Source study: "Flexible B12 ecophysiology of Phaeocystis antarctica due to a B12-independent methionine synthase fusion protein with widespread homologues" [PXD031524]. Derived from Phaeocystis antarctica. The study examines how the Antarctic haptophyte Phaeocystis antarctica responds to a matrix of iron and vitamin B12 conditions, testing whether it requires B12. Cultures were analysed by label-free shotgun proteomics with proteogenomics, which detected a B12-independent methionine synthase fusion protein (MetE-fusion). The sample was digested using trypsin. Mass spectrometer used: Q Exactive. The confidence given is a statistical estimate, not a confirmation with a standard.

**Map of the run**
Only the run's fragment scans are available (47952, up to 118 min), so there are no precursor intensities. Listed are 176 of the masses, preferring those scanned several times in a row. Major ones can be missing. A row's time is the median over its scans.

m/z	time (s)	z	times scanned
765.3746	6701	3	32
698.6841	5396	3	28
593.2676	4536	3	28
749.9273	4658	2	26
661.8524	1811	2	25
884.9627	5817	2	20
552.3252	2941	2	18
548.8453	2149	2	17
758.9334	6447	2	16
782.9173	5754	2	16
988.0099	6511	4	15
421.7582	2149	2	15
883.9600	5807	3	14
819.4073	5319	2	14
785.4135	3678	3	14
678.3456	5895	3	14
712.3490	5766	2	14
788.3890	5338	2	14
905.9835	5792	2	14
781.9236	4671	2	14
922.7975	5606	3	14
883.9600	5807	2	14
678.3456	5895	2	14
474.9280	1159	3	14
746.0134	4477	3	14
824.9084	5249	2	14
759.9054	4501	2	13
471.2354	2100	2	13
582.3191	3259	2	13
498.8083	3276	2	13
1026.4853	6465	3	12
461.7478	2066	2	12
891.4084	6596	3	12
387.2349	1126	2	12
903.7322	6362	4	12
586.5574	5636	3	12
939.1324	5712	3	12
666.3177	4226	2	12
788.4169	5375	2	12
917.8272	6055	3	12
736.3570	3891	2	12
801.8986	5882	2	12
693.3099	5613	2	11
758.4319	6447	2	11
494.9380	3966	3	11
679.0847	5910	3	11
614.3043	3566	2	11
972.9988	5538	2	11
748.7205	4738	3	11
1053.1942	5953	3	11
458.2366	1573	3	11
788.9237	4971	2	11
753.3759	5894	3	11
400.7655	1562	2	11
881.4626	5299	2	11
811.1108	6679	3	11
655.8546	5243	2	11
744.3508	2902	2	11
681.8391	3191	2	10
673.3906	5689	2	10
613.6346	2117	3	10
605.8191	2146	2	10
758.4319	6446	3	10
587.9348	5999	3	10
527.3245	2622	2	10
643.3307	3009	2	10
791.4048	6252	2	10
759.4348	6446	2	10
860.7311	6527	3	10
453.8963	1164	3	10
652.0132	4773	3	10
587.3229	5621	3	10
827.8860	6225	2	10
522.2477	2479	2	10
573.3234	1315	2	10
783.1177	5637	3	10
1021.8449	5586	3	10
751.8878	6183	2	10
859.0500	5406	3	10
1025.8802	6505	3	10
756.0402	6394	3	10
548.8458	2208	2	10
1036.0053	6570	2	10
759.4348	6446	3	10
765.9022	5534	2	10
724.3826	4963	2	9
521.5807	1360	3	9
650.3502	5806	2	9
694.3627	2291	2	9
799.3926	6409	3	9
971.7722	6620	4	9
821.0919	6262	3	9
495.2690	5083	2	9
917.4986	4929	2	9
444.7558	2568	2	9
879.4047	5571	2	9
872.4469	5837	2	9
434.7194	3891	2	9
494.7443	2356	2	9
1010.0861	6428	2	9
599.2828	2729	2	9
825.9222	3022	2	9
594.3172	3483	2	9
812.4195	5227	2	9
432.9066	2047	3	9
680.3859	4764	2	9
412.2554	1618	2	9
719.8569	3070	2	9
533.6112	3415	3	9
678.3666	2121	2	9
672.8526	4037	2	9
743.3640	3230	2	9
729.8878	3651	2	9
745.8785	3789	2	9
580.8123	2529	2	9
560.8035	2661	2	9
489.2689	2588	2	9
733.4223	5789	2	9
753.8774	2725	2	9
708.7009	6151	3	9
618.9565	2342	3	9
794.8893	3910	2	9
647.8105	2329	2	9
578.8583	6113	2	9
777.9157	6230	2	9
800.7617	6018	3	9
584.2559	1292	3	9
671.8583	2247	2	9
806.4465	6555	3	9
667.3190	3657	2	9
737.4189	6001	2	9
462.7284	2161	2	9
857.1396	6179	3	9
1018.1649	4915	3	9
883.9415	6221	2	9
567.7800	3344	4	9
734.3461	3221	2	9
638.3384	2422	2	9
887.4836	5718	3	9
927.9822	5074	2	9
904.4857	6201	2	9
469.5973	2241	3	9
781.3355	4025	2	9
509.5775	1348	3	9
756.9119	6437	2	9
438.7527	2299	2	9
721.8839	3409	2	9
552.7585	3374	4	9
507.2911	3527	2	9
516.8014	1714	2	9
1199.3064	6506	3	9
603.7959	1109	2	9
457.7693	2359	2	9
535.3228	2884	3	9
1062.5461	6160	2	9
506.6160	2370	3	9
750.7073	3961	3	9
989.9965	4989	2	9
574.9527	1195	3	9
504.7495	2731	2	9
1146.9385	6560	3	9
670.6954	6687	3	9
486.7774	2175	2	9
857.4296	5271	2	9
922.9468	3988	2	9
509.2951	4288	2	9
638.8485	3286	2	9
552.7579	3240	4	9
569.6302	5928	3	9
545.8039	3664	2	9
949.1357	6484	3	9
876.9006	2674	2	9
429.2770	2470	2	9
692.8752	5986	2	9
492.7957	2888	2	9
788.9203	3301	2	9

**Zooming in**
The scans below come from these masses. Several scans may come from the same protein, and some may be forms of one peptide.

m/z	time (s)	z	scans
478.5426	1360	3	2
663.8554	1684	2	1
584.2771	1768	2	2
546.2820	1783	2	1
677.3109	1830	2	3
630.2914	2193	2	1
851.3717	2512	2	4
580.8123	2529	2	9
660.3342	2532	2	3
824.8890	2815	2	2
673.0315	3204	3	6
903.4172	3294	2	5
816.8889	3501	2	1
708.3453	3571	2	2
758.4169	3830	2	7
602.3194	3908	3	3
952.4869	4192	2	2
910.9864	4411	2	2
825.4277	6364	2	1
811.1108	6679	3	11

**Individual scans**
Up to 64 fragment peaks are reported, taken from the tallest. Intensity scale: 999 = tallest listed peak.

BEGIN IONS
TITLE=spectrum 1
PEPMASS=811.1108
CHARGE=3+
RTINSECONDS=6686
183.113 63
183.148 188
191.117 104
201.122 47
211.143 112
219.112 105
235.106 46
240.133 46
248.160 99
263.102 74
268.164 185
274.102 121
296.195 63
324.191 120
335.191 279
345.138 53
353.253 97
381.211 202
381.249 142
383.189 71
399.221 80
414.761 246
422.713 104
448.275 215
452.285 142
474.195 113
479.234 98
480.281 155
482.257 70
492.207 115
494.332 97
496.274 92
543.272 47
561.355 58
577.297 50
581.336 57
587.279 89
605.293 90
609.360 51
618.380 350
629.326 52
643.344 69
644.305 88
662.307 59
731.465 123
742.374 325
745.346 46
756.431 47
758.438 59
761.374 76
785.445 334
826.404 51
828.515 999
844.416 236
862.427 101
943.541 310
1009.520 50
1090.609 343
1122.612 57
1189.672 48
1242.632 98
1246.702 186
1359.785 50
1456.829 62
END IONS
Putative IDs: no peptide assigned

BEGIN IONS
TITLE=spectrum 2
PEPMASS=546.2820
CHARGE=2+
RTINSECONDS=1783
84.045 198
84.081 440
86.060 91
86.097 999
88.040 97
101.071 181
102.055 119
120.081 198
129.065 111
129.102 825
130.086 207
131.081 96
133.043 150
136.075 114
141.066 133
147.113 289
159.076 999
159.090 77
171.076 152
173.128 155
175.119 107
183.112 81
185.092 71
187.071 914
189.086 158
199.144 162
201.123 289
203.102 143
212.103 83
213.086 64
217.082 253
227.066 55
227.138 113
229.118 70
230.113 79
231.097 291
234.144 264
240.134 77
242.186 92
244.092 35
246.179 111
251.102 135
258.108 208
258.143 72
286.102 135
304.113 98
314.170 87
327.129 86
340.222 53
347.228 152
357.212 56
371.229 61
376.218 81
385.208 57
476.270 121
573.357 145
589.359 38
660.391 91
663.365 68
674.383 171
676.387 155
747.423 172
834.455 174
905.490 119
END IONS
Putative IDs:
1. DAASASLTEVK 99%
Protein: Uncharacterized protein (PANT1444_LOCUS20065, A0A7S0I3B8)
Peak assignments: 84.045: immonium E-H2O | 84.081: immonium K-NH3 | 86.097: immonium L/I | 88.040: a1 | 102.055: immonium E | 129.102: y1-H2O | 130.086: y1-NH3 | 147.113: y1 | 159.076: a2 | 173.128: internal SL-CO | 183.112: internal SL-H2O | 187.071: b2 | 201.123: internal SL | 203.102: internal TE-CO | 213.086: internal TE-H2O | 229.118: internal EV | 230.113: a3 | 231.097: internal TE | 246.179: y2 | 258.108: b3 | 327.129: b4-H2O | 357.212: y3-H2O | 476.270: y4 | 589.359: y5 | 676.387: y6 | 747.423: y7 | 834.455: y8 | 905.490: y9

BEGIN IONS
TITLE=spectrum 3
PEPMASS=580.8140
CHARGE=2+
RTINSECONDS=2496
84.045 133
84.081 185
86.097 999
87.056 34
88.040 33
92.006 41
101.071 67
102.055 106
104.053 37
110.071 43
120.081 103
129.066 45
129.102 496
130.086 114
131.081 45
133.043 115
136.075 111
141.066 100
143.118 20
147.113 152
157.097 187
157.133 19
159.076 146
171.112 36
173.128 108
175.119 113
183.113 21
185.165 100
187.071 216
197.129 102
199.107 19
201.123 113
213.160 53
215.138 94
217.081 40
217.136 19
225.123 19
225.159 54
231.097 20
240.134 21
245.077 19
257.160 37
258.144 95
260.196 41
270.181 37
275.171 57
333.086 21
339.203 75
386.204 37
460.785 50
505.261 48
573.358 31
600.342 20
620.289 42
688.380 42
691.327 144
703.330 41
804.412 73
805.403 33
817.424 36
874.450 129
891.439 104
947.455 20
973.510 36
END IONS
Putative IDs:
1. GVLSIADTEQK 99%
Protein: CobW C-terminal domain-containing protein (PANT1444_LOCUS19898, A0A7S0NEY4)
Peak assignments: 84.045: immonium E-H2O | 84.081: immonium K-NH3 | 86.097: immonium L/I | 88.040: immonium D | 101.071: immonium Q | 102.055: immonium E | 129.102: a2 | 130.086: y1-NH3 | 147.113: y1 | 157.097: b2 | 159.076: internal AD-CO | 173.128: internal LS-CO | 183.113: internal LS-H2O | 185.165: internal VL-CO | 187.071: internal AD | 201.123: internal LS | 213.160: internal VL | 217.081: internal DT | 231.097: internal TE | 257.160: y2-H2O | 258.144: y2-NH3 | 270.181: b3 | 275.171: y2 | 339.203: b4-H2O | 386.204: y3-H2O | 505.261: y4 | 620.289: y5 | 691.327: y6 | 804.412: y7 | 891.439: y8

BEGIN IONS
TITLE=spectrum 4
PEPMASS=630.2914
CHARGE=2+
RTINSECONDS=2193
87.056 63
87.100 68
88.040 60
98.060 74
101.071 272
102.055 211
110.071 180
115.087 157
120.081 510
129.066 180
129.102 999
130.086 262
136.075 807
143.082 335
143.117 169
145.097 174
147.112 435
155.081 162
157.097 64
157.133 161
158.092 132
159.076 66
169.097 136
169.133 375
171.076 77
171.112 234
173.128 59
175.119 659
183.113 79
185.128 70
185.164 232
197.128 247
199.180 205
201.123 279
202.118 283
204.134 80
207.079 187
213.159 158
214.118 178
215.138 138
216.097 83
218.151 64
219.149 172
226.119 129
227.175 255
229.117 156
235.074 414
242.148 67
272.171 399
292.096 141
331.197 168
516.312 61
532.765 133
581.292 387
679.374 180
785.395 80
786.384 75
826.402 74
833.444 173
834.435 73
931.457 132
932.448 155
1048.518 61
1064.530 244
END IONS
Putative IDs:
1. M(+15.99)SGAAM(+15.99)YELVR 99%
Protein: H(+)-transporting two-sector ATPase (PANT1444_LOCUS12218, A0A7S0HS40)
Peak assignments: 102.055: immonium E | 136.075: immonium Y | 158.092: y1-NH3 | 171.076: b2-CH4SO | 175.119: y1 | 207.079: a2 | 216.097: internal SGA | 235.074: b2 | 292.096: b3 | 516.312: y4 | 679.374: y5 | 826.402: y6 | 833.444: y7-CH4SO

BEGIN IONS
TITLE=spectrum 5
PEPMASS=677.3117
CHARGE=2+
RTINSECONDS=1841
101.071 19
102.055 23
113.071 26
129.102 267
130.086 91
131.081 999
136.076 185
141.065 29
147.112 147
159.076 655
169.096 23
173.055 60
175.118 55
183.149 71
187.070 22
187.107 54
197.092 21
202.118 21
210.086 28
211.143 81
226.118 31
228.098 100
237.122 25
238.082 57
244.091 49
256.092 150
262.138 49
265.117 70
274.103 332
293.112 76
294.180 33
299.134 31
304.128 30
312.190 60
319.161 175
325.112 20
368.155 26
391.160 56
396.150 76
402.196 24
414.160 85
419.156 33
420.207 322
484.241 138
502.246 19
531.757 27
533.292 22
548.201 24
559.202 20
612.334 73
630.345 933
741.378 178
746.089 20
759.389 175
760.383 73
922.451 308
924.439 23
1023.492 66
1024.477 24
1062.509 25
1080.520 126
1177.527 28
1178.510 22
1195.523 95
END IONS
Putative IDs:
1. SADGTYEPLTGDK 99%
Protein: Uncharacterized protein (PANT1444_LOCUS1961, A0A7S0E144)
Peak assignments: 102.055: immonium E | 129.102: y1-H2O | 130.086: y1-NH3 | 131.081: a2 | 136.076: immonium Y | 141.065: b2-H2O | 147.112: y1 | 159.076: b2 | 173.055: internal DG | 183.149: internal PL-CO | 187.070: internal AD | 211.143: internal PL | 237.122: internal TY-CO | 244.091: internal ADG | 256.092: b3-H2O | 262.138: y2 | 265.117: internal TY | 274.103: b3 | 293.112: internal YE | 294.180: internal PLT-H2O | 312.190: internal PLT | 319.161: y3 | 402.196: y4-H2O | 414.160: b5-H2O | 420.207: y4 | 484.241: internal PLTGD | 531.757: y10-H2O^2 | 533.292: y5 | 612.334: y6-H2O | 630.345: y6 | 741.378: y7-H2O | 759.389: y7 | 922.451: y8 | 1023.492: y9 | 1062.509: y10-H2O | 1080.520: y10 | 1177.527: y11-H2O | 1178.510: y11-NH3

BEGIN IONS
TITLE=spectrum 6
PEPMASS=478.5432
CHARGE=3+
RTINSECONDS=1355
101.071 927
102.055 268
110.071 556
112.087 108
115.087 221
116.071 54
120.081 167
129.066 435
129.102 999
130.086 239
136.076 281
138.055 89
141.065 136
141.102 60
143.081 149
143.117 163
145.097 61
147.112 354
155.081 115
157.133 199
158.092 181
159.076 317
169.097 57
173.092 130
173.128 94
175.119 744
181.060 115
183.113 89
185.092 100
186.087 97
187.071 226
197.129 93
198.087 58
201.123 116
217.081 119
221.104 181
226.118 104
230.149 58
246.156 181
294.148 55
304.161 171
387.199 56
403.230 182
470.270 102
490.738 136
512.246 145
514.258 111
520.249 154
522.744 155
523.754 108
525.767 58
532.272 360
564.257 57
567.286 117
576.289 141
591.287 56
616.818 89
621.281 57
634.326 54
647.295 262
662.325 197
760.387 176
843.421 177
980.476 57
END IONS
Putative IDs:
1. GANM(+15.99)HM(+15.99)LDEVER 99%
Protein: T-complex protein 1 subunit alpha (PANT1444_LOCUS13719, A0A7S0EXG9)
Peak assignments: 101.071: a2 | 102.055: immonium E | 110.071: immonium H | 112.087: immonium R-NH3 | 129.066: b2 | 158.092: y1-NH3 | 175.119: y1 | 304.161: y2 | 403.230: y3 | 514.258: y4-H2O | 522.744: y8^2 | 532.272: y4 | 647.295: y5 | 760.387: y6 | 843.421: y7-CH4SO | 980.476: y8-CH4SO

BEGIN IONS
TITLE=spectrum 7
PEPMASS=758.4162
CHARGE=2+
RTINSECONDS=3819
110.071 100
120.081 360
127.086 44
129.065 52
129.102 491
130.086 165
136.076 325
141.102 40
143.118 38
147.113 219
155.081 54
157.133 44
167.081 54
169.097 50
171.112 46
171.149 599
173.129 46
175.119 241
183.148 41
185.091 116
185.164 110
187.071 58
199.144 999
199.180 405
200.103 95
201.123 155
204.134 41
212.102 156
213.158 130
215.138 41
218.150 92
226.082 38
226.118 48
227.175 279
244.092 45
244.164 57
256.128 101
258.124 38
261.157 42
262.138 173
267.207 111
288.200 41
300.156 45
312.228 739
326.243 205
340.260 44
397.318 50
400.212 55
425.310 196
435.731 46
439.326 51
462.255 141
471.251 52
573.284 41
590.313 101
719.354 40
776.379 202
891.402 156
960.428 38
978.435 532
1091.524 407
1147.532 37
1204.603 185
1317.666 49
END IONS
Putative IDs: none found

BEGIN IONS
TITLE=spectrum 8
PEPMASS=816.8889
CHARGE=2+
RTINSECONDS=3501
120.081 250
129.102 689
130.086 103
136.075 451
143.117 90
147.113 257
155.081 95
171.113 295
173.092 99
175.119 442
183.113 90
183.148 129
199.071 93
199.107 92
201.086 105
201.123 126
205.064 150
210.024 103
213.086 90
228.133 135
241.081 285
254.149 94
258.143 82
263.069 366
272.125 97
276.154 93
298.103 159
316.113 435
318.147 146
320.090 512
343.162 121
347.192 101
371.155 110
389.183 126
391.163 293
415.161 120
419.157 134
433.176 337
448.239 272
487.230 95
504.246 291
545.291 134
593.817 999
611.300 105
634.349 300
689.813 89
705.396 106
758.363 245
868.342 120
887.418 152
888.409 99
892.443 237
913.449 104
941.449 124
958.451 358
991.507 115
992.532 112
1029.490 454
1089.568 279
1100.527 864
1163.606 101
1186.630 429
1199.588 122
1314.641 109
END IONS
Putative IDs:
1. EEGMPPGMVAPYQVK 99%
Protein: CobW C-terminal domain-containing protein (PANT1444_LOCUS19898, A0A7S0NEY4)
Peak assignments: 129.102: y1-H2O | 130.086: y1-NH3 | 136.075: immonium Y | 147.113: y1 | 241.081: b2-H2O | 298.103: b3-H2O | 316.113: b3 | 389.183: internal PYQ | 415.161: internal EGMP | 545.291: y10^2 | 593.817: y11^2 | 634.349: y5 | 705.396: y6 | 992.532: y9 | 1089.568: y10 | 1186.630: y11

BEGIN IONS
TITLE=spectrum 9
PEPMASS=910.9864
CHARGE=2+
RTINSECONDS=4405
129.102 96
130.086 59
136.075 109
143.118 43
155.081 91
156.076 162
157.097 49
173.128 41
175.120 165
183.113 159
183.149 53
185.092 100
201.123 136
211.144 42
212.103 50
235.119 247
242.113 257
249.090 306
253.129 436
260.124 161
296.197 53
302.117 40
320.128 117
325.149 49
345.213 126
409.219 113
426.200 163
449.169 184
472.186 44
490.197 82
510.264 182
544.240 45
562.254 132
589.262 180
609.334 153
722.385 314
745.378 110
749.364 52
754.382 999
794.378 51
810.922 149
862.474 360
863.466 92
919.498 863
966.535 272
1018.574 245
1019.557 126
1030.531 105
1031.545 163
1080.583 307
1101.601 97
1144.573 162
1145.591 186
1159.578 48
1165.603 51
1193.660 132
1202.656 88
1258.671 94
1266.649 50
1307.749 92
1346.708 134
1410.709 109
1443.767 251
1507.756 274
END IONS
Putative IDs:
1. VTLPGSTM(+15.99)VGPGVVTSFR 99%
Protein: Uncharacterized protein (PANT1444_LOCUS16340, A0A7S0F3H7)
Peak assignments: 129.102: internal VG-CO | 155.081: internal PG | 157.097: internal VG | 173.128: a2 | 175.120: y1 | 183.113: b2-H2O | 183.149: internal LP-CO | 201.123: b2 | 211.144: internal LP | 212.103: internal GPG | 242.113: internal PGS | 249.090: internal TM(+15.99) | 296.197: b3-H2O | 409.219: y3 | 490.197: internal PGSTM(+15.99) | 510.264: y4 | 589.262: internal PGSTM(+15.99)V | 609.334: y5 | 722.385: y15-CH4SO^2 | 745.378: y15-H2O^2 | 754.382: y15^2 | 810.922: y16^2 | 862.474: y8 | 919.498: y9 | 1018.574: y10 | 1101.601: y11-CH4SO | 1165.603: y11 | 1202.656: y12-CH4SO | 1266.649: y12 | 1346.708: y14-CH4SO | 1410.709: y14 | 1443.767: y15-CH4SO | 1507.756: y15

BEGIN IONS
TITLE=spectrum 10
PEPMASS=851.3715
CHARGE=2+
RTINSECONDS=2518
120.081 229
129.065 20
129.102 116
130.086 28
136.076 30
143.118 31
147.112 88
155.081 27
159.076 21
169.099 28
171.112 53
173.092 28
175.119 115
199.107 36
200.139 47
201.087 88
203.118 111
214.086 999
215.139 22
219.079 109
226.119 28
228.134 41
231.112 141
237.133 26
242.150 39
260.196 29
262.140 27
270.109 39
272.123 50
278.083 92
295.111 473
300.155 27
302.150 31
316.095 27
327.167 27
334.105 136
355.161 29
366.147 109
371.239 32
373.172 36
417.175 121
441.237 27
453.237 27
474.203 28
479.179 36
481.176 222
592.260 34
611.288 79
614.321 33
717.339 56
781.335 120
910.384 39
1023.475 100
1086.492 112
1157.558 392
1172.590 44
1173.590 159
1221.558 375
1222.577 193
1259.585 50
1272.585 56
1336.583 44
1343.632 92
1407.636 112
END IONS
Putative IDs:
1. FM(+15.99)ADPTLEGM(+15.99)SVEDK 99%
Protein: Uncharacterized protein (PANT1444_LOCUS8345, A0A7S0EGA2)
Peak assignments: 120.081: immonium F | 129.102: y1-H2O | 130.086: y1-NH3 | 147.112: y1 | 231.112: b2-CH4SO | 262.140: y2 | 295.111: b2 | 300.155: internal LEG | 302.150: b3-CH4SO | 334.105: internal M(+15.99)AD | 366.147: b3 | 373.172: y3-H2O | 417.175: b4-CH4SO | 441.237: internal PTLE | 481.176: b4 | 611.288: y11^2 | 717.339: y7-CH4SO | 781.335: y7 | 910.384: y8 | 1023.475: y9 | 1221.558: y11 | 1336.583: y12 | 1343.632: y13-CH4SO | 1407.636: y13

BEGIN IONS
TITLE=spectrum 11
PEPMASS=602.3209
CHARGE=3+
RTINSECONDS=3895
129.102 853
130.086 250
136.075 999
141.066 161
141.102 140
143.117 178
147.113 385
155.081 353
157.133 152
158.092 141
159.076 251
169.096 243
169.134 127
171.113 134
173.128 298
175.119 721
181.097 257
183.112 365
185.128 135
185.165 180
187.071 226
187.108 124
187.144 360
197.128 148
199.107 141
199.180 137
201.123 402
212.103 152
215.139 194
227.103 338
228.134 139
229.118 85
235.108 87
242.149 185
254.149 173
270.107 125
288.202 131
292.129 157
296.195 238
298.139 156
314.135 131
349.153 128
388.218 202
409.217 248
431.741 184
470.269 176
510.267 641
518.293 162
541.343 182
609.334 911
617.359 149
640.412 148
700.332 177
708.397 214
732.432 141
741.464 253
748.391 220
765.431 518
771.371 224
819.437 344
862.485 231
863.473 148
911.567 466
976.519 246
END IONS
Compared with scan 9, the neutral mass is about 16.02 Da lighter. Recurring here: scan 9's b2, y1, y3, y4, y5 and y8.
Putative IDs:
1. VTLPGSTMVGPGVVTSFR 90%
Protein: Uncharacterized protein (PANT1444_LOCUS16340, A0A7S0F3H7)
Peak assignments: 158.092: y1-NH3 | 173.128: a2 | 175.119: y1 | 183.112: b2-H2O | 201.123: b2 | 212.103: internal GPG | 254.149: internal VGP | 296.195: b3-H2O | 409.217: y3 | 431.741: y8^2 | 510.267: y4 | 609.334: y5 | 708.397: y6 | 748.391: y7-NH3 | 765.431: y7 | 862.485: y8
Further peaks fit a co-eluting peptide: YQGLTVGVPLR, 2+, precursor 601.85. Ions: 288.202: y2 | 292.129: b2 | 349.153: b3 | 541.343: y5 | 640.412: y6 | 741.464: y7 | 911.567: y9

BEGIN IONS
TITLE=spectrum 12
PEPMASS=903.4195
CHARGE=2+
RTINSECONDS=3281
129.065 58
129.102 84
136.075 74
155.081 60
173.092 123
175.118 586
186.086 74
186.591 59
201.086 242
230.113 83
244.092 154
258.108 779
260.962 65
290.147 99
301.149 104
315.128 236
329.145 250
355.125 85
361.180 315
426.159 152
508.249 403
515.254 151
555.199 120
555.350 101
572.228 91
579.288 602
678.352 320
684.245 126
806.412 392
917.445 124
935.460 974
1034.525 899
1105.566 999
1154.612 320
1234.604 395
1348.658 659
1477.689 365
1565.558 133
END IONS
Putative IDs:
1. AEGAENEAVEQVAFADR 99%
Protein: CobW C-terminal domain-containing protein (PANT1444_LOCUS19898, A0A7S0NEY4)
Peak assignments: 129.065: internal GA | 173.092: a2 | 175.118: y1 | 201.086: b2 | 230.113: a3 | 244.092: internal EN | 258.108: b3 | 290.147: y2 | 301.149: a4 | 315.128: internal AEN | 329.145: b4 | 361.180: y3 | 508.249: y4 | 555.199: b6-NH3 | 572.228: b6 | 579.288: y5 | 678.352: y6 | 684.245: b7-NH3 | 806.412: y7 | 917.445: y8-H2O | 935.460: y8 | 1034.525: y9 | 1105.566: y10 | 1234.604: y11 | 1348.658: y12 | 1477.689: y13

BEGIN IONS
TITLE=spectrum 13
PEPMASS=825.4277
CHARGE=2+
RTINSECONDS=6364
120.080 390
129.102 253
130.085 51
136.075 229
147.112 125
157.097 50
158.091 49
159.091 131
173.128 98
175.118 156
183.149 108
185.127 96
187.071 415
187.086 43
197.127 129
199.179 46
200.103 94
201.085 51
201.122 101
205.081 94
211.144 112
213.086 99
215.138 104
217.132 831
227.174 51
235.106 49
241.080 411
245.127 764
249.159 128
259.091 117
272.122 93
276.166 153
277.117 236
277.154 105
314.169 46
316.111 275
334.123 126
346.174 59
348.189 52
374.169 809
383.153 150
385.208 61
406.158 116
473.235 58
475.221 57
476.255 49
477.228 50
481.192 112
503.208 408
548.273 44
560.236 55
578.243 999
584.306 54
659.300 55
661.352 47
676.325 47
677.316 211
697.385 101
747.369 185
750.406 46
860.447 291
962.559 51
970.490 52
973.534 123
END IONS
Putative IDs:
1. YLAQAEALLVPFEEG 99%
Protein: Uncharacterized protein (PANT1444_LOCUS16340, A0A7S0F3H7)
Peak assignments: 120.080: immonium F | 136.075: immonium Y | 187.071: y2-H2O | 205.081: y2 | 249.159: a2 | 272.122: internal AEA | 277.154: b2 | 314.169: internal EAL | 316.111: y3-H2O | 334.123: y3 | 348.189: b3 | 374.169: internal PFE | 385.208: internal AEAL | 406.158: internal FEE | 473.235: internal VPFE | 476.255: b4 | 481.192: y4 | 503.208: internal PFEE | 560.236: y5-H2O | 578.243: y5 | 659.300: b6-NH3 | 676.325: b6 | 677.316: y6 | 747.369: b7 | 860.447: b8 | 973.534: b9

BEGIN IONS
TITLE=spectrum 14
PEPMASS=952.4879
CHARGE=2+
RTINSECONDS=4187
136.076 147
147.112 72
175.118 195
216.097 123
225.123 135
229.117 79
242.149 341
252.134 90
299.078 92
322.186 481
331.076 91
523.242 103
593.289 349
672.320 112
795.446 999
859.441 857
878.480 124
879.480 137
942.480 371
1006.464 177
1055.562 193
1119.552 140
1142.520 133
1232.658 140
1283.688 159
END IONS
Putative IDs:
1. IQSEVDLLM(+15.99)PALQQM(+15.99)R 90%
Protein: Uncharacterized protein (PANT1444_LOCUS20065, A0A7S0I3B8)
Peak assignments: 175.118: y1 | 225.123: b2-NH3 | 242.149: b2 | 672.320: b6 | 795.446: y7-CH4SO | 859.441: y7 | 942.480: y8-CH4SO | 1006.464: y8 | 1055.562: y9-CH4SO | 1119.552: y9 | 1232.658: y10

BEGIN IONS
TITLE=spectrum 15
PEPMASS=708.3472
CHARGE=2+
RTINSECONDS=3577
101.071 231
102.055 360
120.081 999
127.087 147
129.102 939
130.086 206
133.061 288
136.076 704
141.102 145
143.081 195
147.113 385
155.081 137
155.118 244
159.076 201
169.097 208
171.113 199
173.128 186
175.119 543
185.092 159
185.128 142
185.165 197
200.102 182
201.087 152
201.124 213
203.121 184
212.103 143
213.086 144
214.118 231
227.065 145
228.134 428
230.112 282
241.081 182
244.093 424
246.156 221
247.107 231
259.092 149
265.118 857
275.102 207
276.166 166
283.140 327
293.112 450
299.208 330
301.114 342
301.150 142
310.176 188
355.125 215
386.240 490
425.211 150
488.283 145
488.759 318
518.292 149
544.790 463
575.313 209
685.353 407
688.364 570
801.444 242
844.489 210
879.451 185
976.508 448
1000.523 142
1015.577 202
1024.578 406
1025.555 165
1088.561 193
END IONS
Putative IDs:
1. EYFPGQAAIEYK 90%
Protein: Xylose isomerase (PANT1444_LOCUS14238, A0A7S0HNJ9)
Peak assignments: 101.071: immonium Q | 102.055: a1 | 120.081: immonium F | 129.102: y1-H2O | 130.086: y1-NH3 | 136.076: immonium Y | 147.113: y1 | 265.118: a2 | 275.102: b2-H2O | 283.140: internal PGQ | 293.112: b2 | 310.176: y2 | 425.211: internal PGQAA | 488.759: y9^2 | 879.451: y8 | 976.508: y9

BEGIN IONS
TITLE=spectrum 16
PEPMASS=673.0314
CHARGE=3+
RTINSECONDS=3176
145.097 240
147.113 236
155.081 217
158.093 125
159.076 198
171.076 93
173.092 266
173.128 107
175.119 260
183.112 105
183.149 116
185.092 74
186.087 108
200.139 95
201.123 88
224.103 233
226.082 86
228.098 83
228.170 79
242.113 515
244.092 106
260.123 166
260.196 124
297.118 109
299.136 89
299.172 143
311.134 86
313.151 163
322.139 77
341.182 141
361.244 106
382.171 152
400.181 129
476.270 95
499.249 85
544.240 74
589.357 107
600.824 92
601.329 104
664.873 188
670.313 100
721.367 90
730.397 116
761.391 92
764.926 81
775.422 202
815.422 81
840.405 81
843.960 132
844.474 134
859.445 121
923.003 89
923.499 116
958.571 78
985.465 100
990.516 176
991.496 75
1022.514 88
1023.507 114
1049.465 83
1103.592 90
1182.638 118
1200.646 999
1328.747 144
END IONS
Putative IDs:
1. ATSASATVKPLSQGELDTLK 99%
Protein: Uncharacterized protein (PANT1444_LOCUS20065, A0A7S0I3B8)
Peak assignments: 145.097: a2 | 147.113: y1 | 155.081: b2-H2O | 158.093: internal QG-CO | 159.076: internal SA | 173.092: b2 | 173.128: internal TV-CO | 183.112: internal TV-H2O | 186.087: internal QG | 201.123: internal TV | 228.170: internal VK | 242.113: b3-H2O | 260.123: b3 | 260.196: y2 | 313.151: b4-H2O | 361.244: y3 | 400.181: b5-H2O | 476.270: y4 | 589.357: y5 | 600.824: y11^2 | 601.329: y11^2 M+1 | 664.873: y12^2 | 764.926: y14^2 | 775.422: y7 | 843.960: y16^2 | 923.003: y18^2 | 923.499: y18^2 M+1 | 990.516: y9 | 1103.592: y10 | 1182.638: y11-H2O | 1200.646: y11 | 1328.747: y12

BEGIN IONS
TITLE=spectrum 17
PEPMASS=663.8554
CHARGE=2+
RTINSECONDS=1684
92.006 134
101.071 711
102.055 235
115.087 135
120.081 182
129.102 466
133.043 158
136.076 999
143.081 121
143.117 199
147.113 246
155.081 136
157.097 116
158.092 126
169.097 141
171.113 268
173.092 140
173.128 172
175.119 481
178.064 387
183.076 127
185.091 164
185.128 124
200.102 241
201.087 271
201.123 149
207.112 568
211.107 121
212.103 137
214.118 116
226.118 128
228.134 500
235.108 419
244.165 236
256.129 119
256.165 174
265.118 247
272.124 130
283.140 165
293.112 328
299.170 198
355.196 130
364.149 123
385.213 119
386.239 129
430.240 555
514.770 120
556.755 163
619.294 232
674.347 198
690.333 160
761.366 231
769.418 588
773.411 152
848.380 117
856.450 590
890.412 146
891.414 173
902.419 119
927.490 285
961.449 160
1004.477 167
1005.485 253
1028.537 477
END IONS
Putative IDs:
1. VAQTASPLEPSAR 99%
Protein: Uncharacterized protein (PANT1444_LOCUS10909, A0A7S0EQ72)
Peak assignments: 101.071: immonium Q | 102.055: immonium E | 143.117: a2 | 158.092: y1-NH3 | 171.113: b2 | 175.119: y1 | 256.129: internal ASP | 299.170: b3 | 385.213: y7^2 | 430.240: y4 | 514.770: y10^2 | 769.418: y7 | 856.450: y8 | 927.490: y9 | 1028.537: y10

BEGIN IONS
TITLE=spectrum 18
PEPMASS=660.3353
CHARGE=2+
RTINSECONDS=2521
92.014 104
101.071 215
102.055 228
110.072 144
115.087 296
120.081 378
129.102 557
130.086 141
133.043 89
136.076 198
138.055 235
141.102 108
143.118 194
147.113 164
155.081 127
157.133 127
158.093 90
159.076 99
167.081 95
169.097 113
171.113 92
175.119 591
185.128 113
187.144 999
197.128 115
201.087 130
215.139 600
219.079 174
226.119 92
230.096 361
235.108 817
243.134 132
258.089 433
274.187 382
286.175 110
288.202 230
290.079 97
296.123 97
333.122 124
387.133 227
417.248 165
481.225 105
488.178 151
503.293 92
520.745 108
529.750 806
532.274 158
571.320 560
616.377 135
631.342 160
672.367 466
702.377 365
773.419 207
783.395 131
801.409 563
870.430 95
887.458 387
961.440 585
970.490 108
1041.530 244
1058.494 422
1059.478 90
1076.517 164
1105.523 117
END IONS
Putative IDs:
1. LEDDTELITNR selected as M+1 45%
2. KPSRSC(+57.02)ADELR selected as M+1 5%
3. anything else 50%
The evidence is split between these peptides.
Protein: peptidylprolyl isomerase (PANT1444_LOCUS752, A0A7S0DXJ2), if the peptide is right
Peak assignments, assuming the first: 102.055: immonium E | 158.093: y1-NH3 | 175.119: y1 | 215.139: a2 | 243.134: b2 | 503.293: y4 | 616.377: y5 | 1076.517: y9

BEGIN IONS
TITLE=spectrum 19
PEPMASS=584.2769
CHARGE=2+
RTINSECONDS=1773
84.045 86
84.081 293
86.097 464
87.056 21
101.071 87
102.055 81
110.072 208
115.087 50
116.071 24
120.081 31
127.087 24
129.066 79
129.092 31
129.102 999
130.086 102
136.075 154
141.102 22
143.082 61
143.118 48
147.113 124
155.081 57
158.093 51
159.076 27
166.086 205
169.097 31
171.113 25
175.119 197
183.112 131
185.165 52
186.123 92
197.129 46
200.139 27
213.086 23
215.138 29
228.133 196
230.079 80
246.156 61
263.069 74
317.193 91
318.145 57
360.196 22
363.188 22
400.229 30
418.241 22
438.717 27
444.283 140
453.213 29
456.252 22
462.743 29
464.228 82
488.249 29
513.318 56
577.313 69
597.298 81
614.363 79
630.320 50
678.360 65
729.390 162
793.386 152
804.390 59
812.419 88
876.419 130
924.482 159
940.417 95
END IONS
Putative IDs:
1. GAVM(+15.99)DTLM(+15.99)AAR 99%
Protein: Uncharacterized protein (PANT1444_LOCUS20065, A0A7S0I3B8)
Peak assignments: 86.097: immonium L/I | 101.071: a2 | 129.066: b2 | 158.093: y1-NH3 | 175.119: y1 | 200.139: a3 | 228.133: b3 | 246.156: y2 | 317.193: y3 | 400.229: y4-CH4SO | 464.228: y4 | 513.318: y5-CH4SO | 577.313: y5 | 614.363: y6-CH4SO | 678.360: y6 | 729.390: y7-CH4SO | 793.386: y7 | 876.419: y8-CH4SO | 940.417: y8

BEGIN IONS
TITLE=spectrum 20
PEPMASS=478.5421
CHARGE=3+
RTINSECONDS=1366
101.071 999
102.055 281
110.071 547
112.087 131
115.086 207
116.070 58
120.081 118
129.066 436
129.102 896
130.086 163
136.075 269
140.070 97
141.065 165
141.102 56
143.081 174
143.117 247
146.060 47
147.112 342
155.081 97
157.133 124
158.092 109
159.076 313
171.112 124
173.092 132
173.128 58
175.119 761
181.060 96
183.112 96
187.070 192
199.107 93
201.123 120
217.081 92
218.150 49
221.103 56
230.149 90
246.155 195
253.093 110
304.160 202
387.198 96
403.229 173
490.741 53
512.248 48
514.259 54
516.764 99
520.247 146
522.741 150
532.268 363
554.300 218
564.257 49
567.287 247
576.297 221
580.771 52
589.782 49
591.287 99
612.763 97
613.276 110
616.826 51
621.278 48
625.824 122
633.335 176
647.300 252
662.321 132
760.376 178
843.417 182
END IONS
The same precursor as scan 6 and at about the same time. Shared peaks include scan 6's b2, y1, y2, y3, y4, y5, y6 and y8^2.
Putative IDs:
1. GANM(+15.99)HM(+15.99)LDEVER 99%
Protein: T-complex protein 1 subunit alpha (PANT1444_LOCUS13719, A0A7S0EXG9)
Peak assignments: 101.071: a2 | 102.055: immonium E | 110.071: immonium H | 112.087: immonium R-NH3 | 129.066: b2 | 158.092: y1-NH3 | 175.119: y1 | 304.160: y2 | 403.229: y3 | 490.741: y8-CH4SO^2 | 514.259: y4-H2O | 522.741: y8^2 | 532.268: y4 | 647.300: y5 | 760.376: y6 | 843.417: y7-CH4SO

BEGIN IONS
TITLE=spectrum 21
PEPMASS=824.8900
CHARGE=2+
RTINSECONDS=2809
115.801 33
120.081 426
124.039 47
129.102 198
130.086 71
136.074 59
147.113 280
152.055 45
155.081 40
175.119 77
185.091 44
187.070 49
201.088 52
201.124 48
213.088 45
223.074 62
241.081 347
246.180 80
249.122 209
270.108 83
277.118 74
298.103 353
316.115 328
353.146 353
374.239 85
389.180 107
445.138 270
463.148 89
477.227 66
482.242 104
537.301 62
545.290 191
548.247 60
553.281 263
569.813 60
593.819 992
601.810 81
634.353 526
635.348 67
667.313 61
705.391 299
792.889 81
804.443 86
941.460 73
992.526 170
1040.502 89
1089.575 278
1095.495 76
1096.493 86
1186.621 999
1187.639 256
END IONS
Compared with scan 8, the neutral mass is about 16.00 Da heavier. The peaks in common include scan 8's y1, y5, y6, y9, y10, y10^2, y11 and y11^2.
Putative IDs:
1. EEGM(+15.99)PPGMVAPYQVK 99%
Protein: CobW C-terminal domain-containing protein (PANT1444_LOCUS19898, A0A7S0NEY4)
Peak assignments: 129.102: y1-H2O | 130.086: y1-NH3 | 136.074: immonium Y | 147.113: y1 | 155.081: internal PG | 187.070: internal EG | 241.081: b2-H2O | 246.180: y2 | 298.103: b3-H2O | 316.115: b3 | 374.239: y3 | 389.180: internal PYQ | 445.138: b4-H2O | 463.148: b4 | 482.242: internal PPGMV | 537.301: y4 | 545.290: y10^2 | 553.281: internal PPGMVA | 593.819: y11^2 | 634.353: y5 | 705.391: y6 | 792.889: precursor-CH4SO^2 | 992.526: y9 | 1089.575: y10 | 1186.621: y11

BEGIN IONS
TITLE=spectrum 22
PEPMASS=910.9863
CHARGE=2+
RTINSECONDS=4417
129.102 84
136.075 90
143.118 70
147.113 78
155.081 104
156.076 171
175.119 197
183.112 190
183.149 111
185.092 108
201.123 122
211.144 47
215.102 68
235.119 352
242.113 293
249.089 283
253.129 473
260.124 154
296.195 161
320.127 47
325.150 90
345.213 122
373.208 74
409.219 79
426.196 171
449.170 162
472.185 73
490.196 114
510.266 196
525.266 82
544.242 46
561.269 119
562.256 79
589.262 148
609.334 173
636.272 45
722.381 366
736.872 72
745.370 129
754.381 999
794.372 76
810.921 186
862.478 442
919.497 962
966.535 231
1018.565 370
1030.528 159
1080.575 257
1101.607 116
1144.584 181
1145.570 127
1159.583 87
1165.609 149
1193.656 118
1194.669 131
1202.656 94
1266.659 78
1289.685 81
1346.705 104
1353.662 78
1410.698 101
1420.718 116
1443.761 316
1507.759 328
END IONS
The same precursor as scan 9 and at about the same time. The peaks in common include that scan's y9, y10, y11, y12, y14, y15, y15^2 and y16^2.
Putative IDs:
1. VTLPGSTM(+15.99)VGPGVVTSFR 99%
Protein: Uncharacterized protein (PANT1444_LOCUS16340, A0A7S0F3H7)
Peak assignments: 155.081: internal PG | 175.119: y1 | 183.112: b2-H2O | 183.149: internal LP-CO | 201.123: b2 | 211.144: internal LP | 242.113: internal PGS | 249.089: internal TM(+15.99) | 296.195: b3-H2O | 409.219: y3 | 490.196: internal PGSTM(+15.99) | 510.266: y4 | 589.262: internal PGSTM(+15.99)V | 609.334: y5 | 722.381: y15-CH4SO^2 | 745.370: y15-H2O^2 | 754.381: y15^2 | 810.921: y16^2 | 862.478: y8 | 919.497: y9 | 1018.565: y10 | 1101.607: y11-CH4SO | 1165.609: y11 | 1202.656: y12-CH4SO | 1266.659: y12 | 1289.685: y13-CH4SO | 1346.705: y14-CH4SO | 1410.698: y14 | 1443.761: y15-CH4SO | 1507.759: y15

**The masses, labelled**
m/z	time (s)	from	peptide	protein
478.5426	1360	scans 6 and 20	GANM(+15.99)HM(+15.99)LDEVER	T-complex protein 1 subunit alpha (A0A7S0EXG9)
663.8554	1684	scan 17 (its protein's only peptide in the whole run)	VAQTASPLEPSAR	Uncharacterized protein (A0A7S0EQ72) (rests on one peptide)
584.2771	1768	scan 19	GAVM(+15.99)DTLM(+15.99)AAR	Uncharacterized protein (A0A7S0I3B8)
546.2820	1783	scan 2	DAASASLTEVK	Uncharacterized protein (A0A7S0I3B8)
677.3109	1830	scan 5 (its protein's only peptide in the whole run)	SADGTYEPLTGDK	Uncharacterized protein (A0A7S0E144) (rests on one peptide)
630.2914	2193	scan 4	M(+15.99)SGAAM(+15.99)YELVR	H(+)-transporting two-sector ATPase (A0A7S0HS40)
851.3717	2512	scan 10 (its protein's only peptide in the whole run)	FM(+15.99)ADPTLEGM(+15.99)SVEDK	Uncharacterized protein (A0A7S0EGA2) (rests on one peptide)
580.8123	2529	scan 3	GVLSIADTEQK	CobW C-terminal domain-containing protein (A0A7S0NEY4)
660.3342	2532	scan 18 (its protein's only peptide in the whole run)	LEDDTELITNR selected as M+1 (only a guess)	peptidylprolyl isomerase (A0A7S0DXJ2), if the peptide is right (rests on one peptide)
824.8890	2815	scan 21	EEGM(+15.99)PPGMVAPYQVK	CobW C-terminal domain-containing protein (A0A7S0NEY4)
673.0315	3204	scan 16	ATSASATVKPLSQGELDTLK	Uncharacterized protein (A0A7S0I3B8)
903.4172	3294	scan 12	AEGAENEAVEQVAFADR	CobW C-terminal domain-containing protein (A0A7S0NEY4)
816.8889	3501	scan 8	EEGMPPGMVAPYQVK	CobW C-terminal domain-containing protein (A0A7S0NEY4)
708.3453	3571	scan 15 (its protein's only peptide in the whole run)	EYFPGQAAIEYK	Xylose isomerase (A0A7S0HNJ9) (rests on one peptide)
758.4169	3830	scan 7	unknown	-
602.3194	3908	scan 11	VTLPGSTMVGPGVVTSFR	Uncharacterized protein (A0A7S0F3H7)
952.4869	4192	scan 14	IQSEVDLLM(+15.99)PALQQM(+15.99)R	Uncharacterized protein (A0A7S0I3B8)
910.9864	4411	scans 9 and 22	VTLPGSTM(+15.99)VGPGVVTSFR	Uncharacterized protein (A0A7S0F3H7)
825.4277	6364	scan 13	YLAQAEALLVPFEEG	Uncharacterized protein (A0A7S0F3H7)
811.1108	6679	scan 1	unknown	-

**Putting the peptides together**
- Scans 2, 14, 16 and 19: 4 peptides of Uncharacterized protein (PANT1444_LOCUS20065, A0A7S0I3B8). These scans cover residues 107-122, 222-241, 248-258 and 266-276 of its 356 residues.
- Scans 3, 8, 12 and 21: 3 peptides of CobW C-terminal domain-containing protein (PANT1444_LOCUS19898, A0A7S0NEY4). These scans cover residues 9-25, 135-145 and 234-248 of its 268 residues.
- Scans 9, 11, 13 and 22: 2 peptides of Uncharacterized protein (PANT1444_LOCUS16340, A0A7S0F3H7). These scans cover residues 12-29 and 92-106 of its 137 residues.